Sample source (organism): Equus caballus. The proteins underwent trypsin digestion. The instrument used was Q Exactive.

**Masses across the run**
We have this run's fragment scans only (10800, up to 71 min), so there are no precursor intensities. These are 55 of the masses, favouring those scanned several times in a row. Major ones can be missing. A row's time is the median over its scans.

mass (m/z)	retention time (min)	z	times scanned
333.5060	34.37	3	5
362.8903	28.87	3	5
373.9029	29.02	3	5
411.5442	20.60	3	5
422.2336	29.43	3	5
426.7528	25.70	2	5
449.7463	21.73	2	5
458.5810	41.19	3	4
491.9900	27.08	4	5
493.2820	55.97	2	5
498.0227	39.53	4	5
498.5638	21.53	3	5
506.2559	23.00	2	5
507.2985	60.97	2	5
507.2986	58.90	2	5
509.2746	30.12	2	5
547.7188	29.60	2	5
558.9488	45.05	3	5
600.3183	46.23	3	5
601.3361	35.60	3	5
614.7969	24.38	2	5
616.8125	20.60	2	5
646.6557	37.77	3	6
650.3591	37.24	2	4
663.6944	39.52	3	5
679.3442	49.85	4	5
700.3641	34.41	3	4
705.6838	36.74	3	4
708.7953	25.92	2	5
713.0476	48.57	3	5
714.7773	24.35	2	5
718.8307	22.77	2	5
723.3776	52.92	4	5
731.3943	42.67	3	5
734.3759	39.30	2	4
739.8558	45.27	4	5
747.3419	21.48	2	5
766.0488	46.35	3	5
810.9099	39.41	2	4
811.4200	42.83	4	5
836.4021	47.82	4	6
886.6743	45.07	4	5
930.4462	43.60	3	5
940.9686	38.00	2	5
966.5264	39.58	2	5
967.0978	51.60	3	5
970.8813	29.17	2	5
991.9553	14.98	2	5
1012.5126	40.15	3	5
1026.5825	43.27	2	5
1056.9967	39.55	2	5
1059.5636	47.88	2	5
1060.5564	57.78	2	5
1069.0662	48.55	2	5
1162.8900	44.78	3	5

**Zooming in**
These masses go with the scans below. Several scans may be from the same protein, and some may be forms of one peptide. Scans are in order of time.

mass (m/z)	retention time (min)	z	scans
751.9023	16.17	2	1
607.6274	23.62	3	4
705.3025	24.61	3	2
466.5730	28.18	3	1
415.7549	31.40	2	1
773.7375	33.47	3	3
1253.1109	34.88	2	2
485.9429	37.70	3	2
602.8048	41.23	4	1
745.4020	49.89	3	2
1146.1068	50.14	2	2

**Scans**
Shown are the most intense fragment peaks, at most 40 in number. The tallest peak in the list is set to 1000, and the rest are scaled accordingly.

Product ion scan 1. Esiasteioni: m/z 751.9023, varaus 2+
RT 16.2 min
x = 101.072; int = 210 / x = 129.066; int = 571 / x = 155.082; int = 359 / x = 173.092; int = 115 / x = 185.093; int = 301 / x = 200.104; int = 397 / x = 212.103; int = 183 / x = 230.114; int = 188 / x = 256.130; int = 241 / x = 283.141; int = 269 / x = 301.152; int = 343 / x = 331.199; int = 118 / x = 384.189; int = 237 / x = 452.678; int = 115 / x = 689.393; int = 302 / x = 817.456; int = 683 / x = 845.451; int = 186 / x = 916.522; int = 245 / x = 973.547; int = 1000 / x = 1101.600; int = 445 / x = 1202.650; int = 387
Ranked matches: {"GAATTQGVQTTRPSK": "near certain"}
Source protein: a variant or close relative of Immmunoglobulin lambda light chain variable region (IGL, A0A0A1E6F3)
Explained peaks:
* 101.07 = a2
* 129.07 = b2
* 155.08 = AT-H2O internal
* 173.09 = AT internal
* 185.09 = PS internal
* 200.10 = b3
* 212.10 = TQ-H2O internal
* 230.11 = TQ internal
* 283.14 = b4-H2O
* 301.15 = b4
* 331.20 = y3
* 384.19 = b5-H2O
* 689.39 = y6
* 817.46 = y7
* 916.52 = y8
* 973.55 = y9
* 1101.60 = y10
* 1202.65 = y11

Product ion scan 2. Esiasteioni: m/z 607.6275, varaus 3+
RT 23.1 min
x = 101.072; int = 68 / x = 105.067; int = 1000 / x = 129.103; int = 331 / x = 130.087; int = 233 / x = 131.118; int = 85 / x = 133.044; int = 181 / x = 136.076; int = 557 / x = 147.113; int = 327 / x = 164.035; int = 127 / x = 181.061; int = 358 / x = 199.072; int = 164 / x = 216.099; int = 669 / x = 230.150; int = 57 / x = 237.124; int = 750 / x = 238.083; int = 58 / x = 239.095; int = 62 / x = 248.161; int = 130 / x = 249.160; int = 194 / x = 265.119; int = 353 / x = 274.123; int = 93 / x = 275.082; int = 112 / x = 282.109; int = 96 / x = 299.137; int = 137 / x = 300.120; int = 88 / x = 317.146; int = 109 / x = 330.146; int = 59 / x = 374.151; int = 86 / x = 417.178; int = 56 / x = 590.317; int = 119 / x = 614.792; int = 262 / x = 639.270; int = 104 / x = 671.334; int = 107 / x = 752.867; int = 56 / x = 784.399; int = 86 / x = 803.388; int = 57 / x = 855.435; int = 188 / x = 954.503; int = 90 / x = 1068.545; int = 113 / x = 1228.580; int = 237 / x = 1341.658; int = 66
Ranked matches: {"SQSEPSEQDGVLDLSTK at M+1": "long shot", "SQDTPSQNLEKLDMSK": "long shot"}
The evidence is split between these peptides.
Explained peaks for the leading candidate:
* 101.07 = imm(Q)
* 129.10 = y1-H2O
* 130.09 = y1-NH3
* 147.11 = y1
* 199.07 = b2-NH3
* 216.10 = b2
* 230.15 = y2-H2O
* 248.16 = y2

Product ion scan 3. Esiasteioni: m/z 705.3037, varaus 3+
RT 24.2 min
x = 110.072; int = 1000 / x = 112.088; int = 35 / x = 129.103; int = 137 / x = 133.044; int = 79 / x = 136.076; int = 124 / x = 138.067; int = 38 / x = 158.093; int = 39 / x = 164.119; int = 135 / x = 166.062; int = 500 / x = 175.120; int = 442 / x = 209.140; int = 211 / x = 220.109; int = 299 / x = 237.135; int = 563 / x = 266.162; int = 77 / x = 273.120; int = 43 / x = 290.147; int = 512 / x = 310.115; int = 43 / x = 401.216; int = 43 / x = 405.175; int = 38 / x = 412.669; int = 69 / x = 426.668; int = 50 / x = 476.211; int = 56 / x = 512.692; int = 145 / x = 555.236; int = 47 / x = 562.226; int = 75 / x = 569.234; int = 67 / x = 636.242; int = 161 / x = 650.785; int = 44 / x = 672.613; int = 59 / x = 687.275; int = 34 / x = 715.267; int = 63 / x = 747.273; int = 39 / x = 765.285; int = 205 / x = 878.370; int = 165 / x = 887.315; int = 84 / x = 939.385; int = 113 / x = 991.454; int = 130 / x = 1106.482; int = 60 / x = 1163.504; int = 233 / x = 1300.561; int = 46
Ranked matches: {"VHKEC[Carbamidomethyl]C[Carbamidomethyl]HGDLLEC[Carbamidomethyl]ADDR": "near certain"}
Source protein: Albumin (ALB, P35747)
Explained peaks:
* 110.07 = imm(H)
* 112.09 = imm(R-NH3)
* 133.04 = imm(C(cam))
* 158.09 = y1-NH3
* 175.12 = y1
* 209.14 = a2
* 237.14 = b2
* 266.16 = HK internal
* 273.12 = y2-NH3
* 290.15 = y2
* 310.12 = y5-NH3^2
* 405.18 = y3
* 476.21 = y4
* 555.24 = HKEC[Carbamidomethyl] internal
* 562.23 = b9^2
* 636.24 = y5
* 650.79 = y11^2
* 747.27 = y6-H2O
* 765.29 = y6
* 878.37 = y7
* 939.39 = y15^2
* 991.45 = y8
* 1106.48 = y9
* 1163.50 = y10
* 1300.56 = y11

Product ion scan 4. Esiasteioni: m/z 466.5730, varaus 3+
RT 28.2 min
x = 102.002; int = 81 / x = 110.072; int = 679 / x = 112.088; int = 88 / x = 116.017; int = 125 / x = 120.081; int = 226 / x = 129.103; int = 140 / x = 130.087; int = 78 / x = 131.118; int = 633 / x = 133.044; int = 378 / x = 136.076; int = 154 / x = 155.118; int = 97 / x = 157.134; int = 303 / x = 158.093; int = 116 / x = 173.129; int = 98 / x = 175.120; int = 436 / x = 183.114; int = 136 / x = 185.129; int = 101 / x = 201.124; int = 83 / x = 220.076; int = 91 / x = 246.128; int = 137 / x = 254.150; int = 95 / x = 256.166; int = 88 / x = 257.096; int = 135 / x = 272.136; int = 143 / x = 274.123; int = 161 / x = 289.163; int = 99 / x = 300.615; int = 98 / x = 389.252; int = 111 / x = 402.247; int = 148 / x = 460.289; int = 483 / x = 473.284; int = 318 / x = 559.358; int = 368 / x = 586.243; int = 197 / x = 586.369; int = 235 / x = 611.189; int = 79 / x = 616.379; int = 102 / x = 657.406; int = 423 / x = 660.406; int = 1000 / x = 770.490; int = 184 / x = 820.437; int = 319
Ranked matches: {"C[Carbamidomethyl]SENHLALALNR": "near certain"}
Source protein: Albumin (ALB, P35747)
Explained peaks:
* 110.07 = imm(H)
* 112.09 = imm(R-NH3)
* 133.04 = a1
* 158.09 = y1-NH3
* 175.12 = y1
* 220.08 = a2
* 256.17 = ALA internal
* 272.14 = y2-NH3
* 289.16 = y2
* 402.25 = y3
* 473.28 = y4
* 586.37 = y5
* 611.19 = b5-NH3
* 657.41 = y6
* 770.49 = y7

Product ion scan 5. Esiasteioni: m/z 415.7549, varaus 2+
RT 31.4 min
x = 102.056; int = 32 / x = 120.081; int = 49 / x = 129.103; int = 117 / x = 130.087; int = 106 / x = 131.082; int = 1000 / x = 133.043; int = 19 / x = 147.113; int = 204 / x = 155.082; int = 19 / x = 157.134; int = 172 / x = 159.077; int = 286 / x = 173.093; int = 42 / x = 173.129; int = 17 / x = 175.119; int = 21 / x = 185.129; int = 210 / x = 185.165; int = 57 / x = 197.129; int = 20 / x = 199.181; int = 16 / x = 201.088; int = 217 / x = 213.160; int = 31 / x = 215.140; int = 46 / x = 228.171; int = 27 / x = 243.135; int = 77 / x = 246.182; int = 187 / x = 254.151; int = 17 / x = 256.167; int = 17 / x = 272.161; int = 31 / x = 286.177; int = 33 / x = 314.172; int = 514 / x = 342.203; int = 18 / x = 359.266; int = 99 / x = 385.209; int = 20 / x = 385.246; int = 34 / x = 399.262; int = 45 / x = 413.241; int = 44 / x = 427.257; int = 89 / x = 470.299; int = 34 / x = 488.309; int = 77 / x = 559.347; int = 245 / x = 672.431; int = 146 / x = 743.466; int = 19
Ranked matches: {"SALAELVK": "near certain"}
Source protein: Albumin (ALB, P35747)
Explained peaks:
* 102.06 = imm(E)
* 129.10 = y1-H2O
* 130.09 = y1-NH3
* 131.08 = a2
* 147.11 = y1
* 157.13 = AL-CO internal
* 159.08 = b2
* 173.09 = AE-CO internal
* 185.13 = AL internal
* 185.17 = LV-CO internal
* 201.09 = AE internal
* 213.16 = LV internal
* 215.14 = EL-CO internal
* 228.17 = y2-H2O
* 243.14 = EL internal
* 246.18 = y2
* 254.15 = b3-H2O
* 256.17 = ALA internal
* 272.16 = b3
* 314.17 = LAE internal
* 342.20 = ELV internal
* 359.27 = y3
* 385.21 = ALAE internal
* 413.24 = AELV internal
* 427.26 = LAEL internal
* 470.30 = y4-H2O
* 488.31 = y4
* 559.35 = y5
* 672.43 = y6
* 743.47 = y7

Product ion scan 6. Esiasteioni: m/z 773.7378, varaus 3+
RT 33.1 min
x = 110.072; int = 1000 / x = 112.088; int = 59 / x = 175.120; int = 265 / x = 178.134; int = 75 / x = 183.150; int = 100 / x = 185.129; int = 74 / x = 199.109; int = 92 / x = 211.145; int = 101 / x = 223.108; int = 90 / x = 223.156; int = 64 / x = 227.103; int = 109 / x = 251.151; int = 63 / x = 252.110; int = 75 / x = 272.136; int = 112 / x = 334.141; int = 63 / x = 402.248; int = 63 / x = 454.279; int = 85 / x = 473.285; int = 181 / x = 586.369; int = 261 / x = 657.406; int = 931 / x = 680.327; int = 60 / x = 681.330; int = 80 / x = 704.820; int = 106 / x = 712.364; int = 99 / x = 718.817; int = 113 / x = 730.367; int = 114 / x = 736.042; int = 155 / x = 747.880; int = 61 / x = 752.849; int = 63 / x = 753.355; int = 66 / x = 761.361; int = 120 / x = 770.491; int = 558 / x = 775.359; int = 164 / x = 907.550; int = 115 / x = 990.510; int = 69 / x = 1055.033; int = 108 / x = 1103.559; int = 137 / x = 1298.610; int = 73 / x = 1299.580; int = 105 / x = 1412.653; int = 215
Relative to scan 4, the neutral mass is about 921.49 Da heavier. Recurring here: scan 4's y1, y3, y4, y5, y6 and y7.
Ranked matches: {"LPESERLPC[Carbamidomethyl]SENHLALALNR": "near certain"}
Source protein: Albumin (ALB, P35747)
Explained peaks:
* 110.07 = imm(H)
* 112.09 = imm(R-NH3)
* 175.12 = y1
* 183.15 = a2
* 185.13 = LA internal
* 199.11 = PE-CO internal
* 211.15 = b2
* 223.16 = HL-CO internal
* 227.10 = PE internal
* 251.15 = HL internal
* 252.11 = NH internal
* 272.14 = y2-NH3
* 402.25 = y3
* 454.28 = y8^2
* 473.29 = y4
* 586.37 = y5
* 657.41 = y6
* 712.36 = b6
* 736.04 = y19^3
* 747.88 = y13^2
* 770.49 = y7
* 775.36 = b13^2
* 907.55 = y8
* 990.51 = y17^2
* 1055.03 = y18^2
* 1103.56 = y19^2
* 1298.61 = b11
* 1412.65 = b12

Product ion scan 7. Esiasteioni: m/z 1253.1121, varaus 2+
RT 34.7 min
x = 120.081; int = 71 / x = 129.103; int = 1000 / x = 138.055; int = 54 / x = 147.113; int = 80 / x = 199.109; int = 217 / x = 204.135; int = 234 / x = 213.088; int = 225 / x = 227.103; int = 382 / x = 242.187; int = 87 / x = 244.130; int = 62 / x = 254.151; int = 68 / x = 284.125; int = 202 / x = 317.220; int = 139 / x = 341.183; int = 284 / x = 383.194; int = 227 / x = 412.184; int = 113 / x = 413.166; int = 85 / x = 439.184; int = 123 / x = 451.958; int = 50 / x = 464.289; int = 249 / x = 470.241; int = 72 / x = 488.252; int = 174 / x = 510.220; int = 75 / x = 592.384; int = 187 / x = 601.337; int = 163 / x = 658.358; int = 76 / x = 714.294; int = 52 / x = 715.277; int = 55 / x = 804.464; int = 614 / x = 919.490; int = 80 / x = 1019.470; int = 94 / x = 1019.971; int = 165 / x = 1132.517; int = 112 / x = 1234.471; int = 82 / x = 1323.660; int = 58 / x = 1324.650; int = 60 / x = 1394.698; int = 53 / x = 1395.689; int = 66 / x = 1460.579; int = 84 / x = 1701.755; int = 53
Ranked matches: {"LKPEPDAQC[Carbamidomethyl]AAFQ[Deamidated]EDPDKFLGK": "toss-up", "LKPEPDAQ[Deamidated]C[Carbamidomethyl]AAFQEDPDKFLGK": "toss-up"}
These differ only in where the modification sits.
Source protein: Albumin (ALB, P35747)
Explained peaks for the leading candidate:
* 120.08 = imm(F)
* 129.10 = y1-H2O
* 147.11 = y1
* 204.14 = y2
* 242.19 = b2
* 284.13 = PDA internal
* 317.22 = y3
* 341.18 = PDK internal
* 412.18 = PDAQ internal
* 413.17 = EPDA internal
* 439.18 = PEPD internal
* 464.29 = y4
* 488.25 = PDKF internal
* 510.22 = PEPDA internal
* 592.38 = y5
* 601.34 = PDKFL internal
* 658.36 = PDKFLG internal
* 804.46 = y7
* 919.49 = y8
* 1019.47 = y18^2
* 1019.97 = y18^2 iso1
* 1132.52 = y20^2
* 1324.65 = y11
* 1395.69 = y12
* 1701.76 = b15

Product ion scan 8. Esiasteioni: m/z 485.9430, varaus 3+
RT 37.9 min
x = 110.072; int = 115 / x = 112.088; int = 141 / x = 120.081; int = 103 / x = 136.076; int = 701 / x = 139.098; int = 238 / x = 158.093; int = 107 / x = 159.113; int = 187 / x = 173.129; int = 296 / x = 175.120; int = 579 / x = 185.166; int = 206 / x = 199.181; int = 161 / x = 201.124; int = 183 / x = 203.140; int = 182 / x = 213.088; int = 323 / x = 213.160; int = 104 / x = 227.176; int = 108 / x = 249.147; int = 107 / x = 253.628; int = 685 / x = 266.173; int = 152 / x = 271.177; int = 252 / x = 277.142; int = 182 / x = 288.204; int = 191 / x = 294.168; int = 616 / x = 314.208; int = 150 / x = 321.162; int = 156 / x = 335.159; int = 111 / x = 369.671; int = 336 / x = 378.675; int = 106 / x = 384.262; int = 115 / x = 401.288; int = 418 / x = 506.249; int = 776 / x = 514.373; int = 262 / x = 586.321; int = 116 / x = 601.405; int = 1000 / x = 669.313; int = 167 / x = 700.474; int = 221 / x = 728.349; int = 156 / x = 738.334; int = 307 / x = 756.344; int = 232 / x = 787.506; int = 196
Ranked matches: {"RHPDYSVSLLLR": "near certain"}
Source protein: Albumin (ALB, P35747)
Explained peaks:
* 110.07 = imm(H)
* 112.09 = imm(R-NH3)
* 136.08 = imm(Y)
* 158.09 = y1-NH3
* 173.13 = SL-CO internal
* 175.12 = y1
* 199.18 = LL-CO internal
* 201.12 = SL internal
* 213.09 = PD internal
* 227.18 = LL internal
* 253.63 = b4^2
* 266.17 = a2
* 271.18 = y2-NH3
* 277.14 = b2-NH3
* 288.20 = y2
* 294.17 = b2
* 314.21 = SLL internal
* 335.16 = b5^2
* 369.67 = b6-H2O^2
* 378.68 = b6^2
* 384.26 = y3-NH3
* 401.29 = y3
* 506.25 = b4
* 514.37 = y4
* 601.41 = y5
* 669.31 = b5
* 700.47 = y6
* 728.35 = a6
* 738.33 = b6-H2O
* 756.34 = b6
* 787.51 = y7

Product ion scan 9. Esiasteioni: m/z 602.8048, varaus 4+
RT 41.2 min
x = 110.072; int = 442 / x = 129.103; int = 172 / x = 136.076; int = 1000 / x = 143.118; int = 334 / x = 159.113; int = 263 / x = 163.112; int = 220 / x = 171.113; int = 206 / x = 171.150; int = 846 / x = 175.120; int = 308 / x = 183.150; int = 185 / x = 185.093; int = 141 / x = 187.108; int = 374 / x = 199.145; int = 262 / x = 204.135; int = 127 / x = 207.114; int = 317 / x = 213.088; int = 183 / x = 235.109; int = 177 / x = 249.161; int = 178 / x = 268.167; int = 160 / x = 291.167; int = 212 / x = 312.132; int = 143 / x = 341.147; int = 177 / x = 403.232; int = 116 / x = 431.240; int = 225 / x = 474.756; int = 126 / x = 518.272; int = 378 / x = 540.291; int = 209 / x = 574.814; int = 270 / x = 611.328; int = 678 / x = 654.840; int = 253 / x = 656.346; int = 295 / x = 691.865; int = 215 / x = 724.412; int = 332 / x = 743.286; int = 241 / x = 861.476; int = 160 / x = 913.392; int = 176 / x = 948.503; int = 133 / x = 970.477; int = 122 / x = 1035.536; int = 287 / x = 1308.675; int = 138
Ranked matches: {"DPDQTEGLGLAYLSSHIAHVER": "near certain"}
Source protein: Gelsolin (GSN, Q28372)
Explained peaks:
* 110.07 = imm(H)
* 136.08 = imm(Y)
* 143.12 = GL-CO internal
* 171.11 = GL internal
* 175.12 = y1
* 185.09 = a2
* 207.11 = AY-CO internal
* 213.09 = b2
* 235.11 = AY internal
* 312.13 = SSH internal
* 341.15 = PDQ internal
* 403.23 = y3
* 431.24 = y7^2
* 474.76 = y8^2
* 518.27 = y9^2
* 540.29 = y4
* 574.81 = y10^2
* 611.33 = y5
* 656.35 = y11^2
* 691.87 = y12^2
* 724.41 = y6
* 743.29 = b7
* 861.48 = y7
* 913.39 = b9
* 948.50 = y8
* 1035.54 = y9

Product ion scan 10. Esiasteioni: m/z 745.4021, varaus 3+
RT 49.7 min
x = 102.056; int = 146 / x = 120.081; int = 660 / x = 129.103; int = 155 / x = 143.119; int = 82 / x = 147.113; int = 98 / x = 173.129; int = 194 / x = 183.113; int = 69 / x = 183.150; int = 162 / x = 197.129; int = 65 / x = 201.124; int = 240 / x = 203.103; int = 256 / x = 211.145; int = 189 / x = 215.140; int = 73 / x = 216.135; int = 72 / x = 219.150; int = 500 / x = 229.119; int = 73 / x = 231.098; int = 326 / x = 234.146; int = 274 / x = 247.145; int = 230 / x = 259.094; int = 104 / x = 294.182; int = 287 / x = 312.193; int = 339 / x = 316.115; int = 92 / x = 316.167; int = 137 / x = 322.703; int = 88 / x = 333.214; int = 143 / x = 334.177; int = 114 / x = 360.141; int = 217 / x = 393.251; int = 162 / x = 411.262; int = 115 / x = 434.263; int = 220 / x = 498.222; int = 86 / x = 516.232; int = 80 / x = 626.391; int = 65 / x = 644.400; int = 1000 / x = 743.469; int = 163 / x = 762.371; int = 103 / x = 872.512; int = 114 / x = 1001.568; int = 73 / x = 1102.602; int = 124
Ranked matches: {"VFSLEADLSGITEEVPLTVSK": "near certain"}
Source protein: Serpin domain-containing protein (A0A9L0RRV2)
Explained peaks:
* 102.06 = imm(E)
* 120.08 = imm(F)
* 129.10 = y1-H2O
* 147.11 = y1
* 173.13 = SL-CO internal
* 183.11 = SL-H2O internal
* 183.15 = PL-CO internal
* 197.13 = VP internal
* 201.12 = SL internal
* 203.10 = TE-CO internal
* 211.15 = PL internal
* 215.14 = IT internal
* 216.14 = y2-H2O
* 219.15 = a2
* 229.12 = DL internal
* 231.10 = TE internal
* 234.15 = y2
* 247.15 = b2
* 259.09 = EE internal
* 294.18 = PLT-H2O internal
* 312.19 = PLT internal
* 316.12 = EAD internal
* 316.17 = b3-H2O
* 322.70 = y6^2
* 333.21 = y3
* 334.18 = b3
* 360.14 = TEE internal
* 411.26 = VPLT internal
* 434.26 = y4
* 626.39 = y6-H2O
* 644.40 = y6
* 743.47 = y7
* 762.37 = b7
* 872.51 = y8
* 1102.60 = y10

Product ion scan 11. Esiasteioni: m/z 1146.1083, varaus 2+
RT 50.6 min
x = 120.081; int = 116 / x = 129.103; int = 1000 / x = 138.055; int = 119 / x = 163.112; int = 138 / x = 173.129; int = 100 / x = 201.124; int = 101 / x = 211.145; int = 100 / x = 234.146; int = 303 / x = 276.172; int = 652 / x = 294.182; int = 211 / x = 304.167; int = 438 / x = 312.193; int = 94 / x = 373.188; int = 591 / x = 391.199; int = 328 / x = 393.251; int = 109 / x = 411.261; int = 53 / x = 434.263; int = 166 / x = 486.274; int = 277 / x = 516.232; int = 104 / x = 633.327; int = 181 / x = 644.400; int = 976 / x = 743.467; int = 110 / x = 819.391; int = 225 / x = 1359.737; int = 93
Ranked matches: {"[Carbamidomethyl]-VFSLEADLSGITEEVPLTVSK": "toss-up"}
Source protein: Serpin domain-containing protein (A0A9L0RRV2), if the peptide is right
Explained peaks:
* 120.08 = imm(F)
* 129.10 = a1
* 173.13 = SL-CO internal
* 201.12 = SL internal
* 211.15 = PL internal
* 234.15 = y2
* 276.17 = a2
* 294.18 = PLT-H2O internal
* 304.17 = b2
* 312.19 = PLT internal
* 373.19 = b3-H2O
* 391.20 = b3
* 411.26 = VPLT internal
* 434.26 = y4
* 486.27 = b4-H2O
* 633.33 = b5
* 644.40 = y6
* 743.47 = y7
* 819.39 = b7
* 1359.74 = y13

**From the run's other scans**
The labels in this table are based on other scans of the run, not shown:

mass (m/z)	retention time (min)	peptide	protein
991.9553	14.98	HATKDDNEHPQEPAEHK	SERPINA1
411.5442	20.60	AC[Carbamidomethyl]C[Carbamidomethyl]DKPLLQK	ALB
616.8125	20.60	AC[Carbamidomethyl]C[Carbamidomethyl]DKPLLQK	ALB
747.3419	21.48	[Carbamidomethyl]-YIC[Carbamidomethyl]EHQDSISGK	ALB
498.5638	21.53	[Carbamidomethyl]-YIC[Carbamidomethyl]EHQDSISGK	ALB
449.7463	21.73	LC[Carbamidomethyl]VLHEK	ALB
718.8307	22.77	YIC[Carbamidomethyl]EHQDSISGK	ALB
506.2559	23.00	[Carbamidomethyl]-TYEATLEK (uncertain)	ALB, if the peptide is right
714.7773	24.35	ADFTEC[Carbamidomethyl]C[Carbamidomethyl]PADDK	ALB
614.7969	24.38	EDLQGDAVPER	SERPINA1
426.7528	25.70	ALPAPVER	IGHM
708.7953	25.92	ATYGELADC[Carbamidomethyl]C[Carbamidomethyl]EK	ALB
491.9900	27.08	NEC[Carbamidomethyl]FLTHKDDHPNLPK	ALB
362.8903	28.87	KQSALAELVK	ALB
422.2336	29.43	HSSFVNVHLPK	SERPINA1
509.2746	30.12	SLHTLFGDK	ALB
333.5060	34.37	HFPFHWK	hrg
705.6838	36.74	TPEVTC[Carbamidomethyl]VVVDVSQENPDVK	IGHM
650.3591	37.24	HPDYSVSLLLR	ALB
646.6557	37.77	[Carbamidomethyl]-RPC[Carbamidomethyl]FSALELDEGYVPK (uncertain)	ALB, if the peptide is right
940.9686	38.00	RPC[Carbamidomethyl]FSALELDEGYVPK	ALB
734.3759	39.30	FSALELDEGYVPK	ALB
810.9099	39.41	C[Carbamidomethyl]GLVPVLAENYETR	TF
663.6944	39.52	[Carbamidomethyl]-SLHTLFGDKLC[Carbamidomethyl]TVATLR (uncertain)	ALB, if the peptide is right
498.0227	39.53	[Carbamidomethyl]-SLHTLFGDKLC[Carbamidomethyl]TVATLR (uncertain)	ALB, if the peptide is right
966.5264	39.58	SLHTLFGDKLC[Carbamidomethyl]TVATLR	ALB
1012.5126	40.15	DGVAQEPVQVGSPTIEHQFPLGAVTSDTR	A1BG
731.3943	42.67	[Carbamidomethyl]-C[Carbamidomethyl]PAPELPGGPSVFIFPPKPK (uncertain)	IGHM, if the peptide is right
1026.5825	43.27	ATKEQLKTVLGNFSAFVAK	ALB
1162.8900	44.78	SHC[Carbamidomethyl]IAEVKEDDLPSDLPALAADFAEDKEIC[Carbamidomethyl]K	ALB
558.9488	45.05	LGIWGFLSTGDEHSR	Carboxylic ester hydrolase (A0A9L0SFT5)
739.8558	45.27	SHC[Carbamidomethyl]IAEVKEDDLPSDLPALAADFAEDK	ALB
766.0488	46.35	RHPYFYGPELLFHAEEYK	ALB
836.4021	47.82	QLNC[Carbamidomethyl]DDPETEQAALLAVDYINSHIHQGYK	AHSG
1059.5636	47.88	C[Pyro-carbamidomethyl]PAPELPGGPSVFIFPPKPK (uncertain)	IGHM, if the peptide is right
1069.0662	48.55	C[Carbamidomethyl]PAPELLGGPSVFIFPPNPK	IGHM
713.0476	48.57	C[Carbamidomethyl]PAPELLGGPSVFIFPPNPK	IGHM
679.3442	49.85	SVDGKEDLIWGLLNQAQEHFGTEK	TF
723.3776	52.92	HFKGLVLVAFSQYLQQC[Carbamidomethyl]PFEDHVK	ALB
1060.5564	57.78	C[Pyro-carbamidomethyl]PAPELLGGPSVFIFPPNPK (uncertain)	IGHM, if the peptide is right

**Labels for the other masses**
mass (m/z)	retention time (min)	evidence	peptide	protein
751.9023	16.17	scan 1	GAATTQGVQTTRPSK	a variant or close relative of IGL
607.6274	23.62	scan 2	SQSEPSEQDGVLDLSTK at M+1 (only a guess)	-
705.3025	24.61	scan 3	VHKEC[Carbamidomethyl]C[Carbamidomethyl]HGDLLEC[Carbamidomethyl]ADDR	ALB
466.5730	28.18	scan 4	C[Carbamidomethyl]SENHLALALNR	ALB
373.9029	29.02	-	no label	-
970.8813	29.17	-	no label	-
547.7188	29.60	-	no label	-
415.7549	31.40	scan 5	SALAELVK	ALB
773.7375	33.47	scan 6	LPESERLPC[Carbamidomethyl]SENHLALALNR	ALB
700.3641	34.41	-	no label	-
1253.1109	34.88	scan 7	LKPEPDAQC[Carbamidomethyl]AAFQ[Deamidated]EDPDKFLGK (site uncertain)	ALB
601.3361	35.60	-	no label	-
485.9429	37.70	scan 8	RHPDYSVSLLLR	ALB
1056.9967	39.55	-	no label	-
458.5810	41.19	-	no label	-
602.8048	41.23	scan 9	DPDQTEGLGLAYLSSHIAHVER	GSN
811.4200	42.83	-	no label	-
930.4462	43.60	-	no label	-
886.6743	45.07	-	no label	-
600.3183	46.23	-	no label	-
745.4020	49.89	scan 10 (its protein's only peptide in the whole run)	VFSLEADLSGITEEVPLTVSK	Serpin domain-containing protein (A0A9L0RRV2) (rests on one peptide)
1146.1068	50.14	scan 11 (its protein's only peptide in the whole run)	[Carbamidomethyl]-VFSLEADLSGITEEVPLTVSK (only a guess)	Serpin domain-containing protein (A0A9L0RRV2), if the peptide is right (rests on one peptide)
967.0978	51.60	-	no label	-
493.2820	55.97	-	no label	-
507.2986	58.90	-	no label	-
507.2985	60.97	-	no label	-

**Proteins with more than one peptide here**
- Scans 3, 4, 5, 6, 7 and 8: 6 peptides of Albumin (ALB, P35747). These scans cover residues 139-160, 264-280, 360-371, 463-482 and 550-557 of its 607 residues.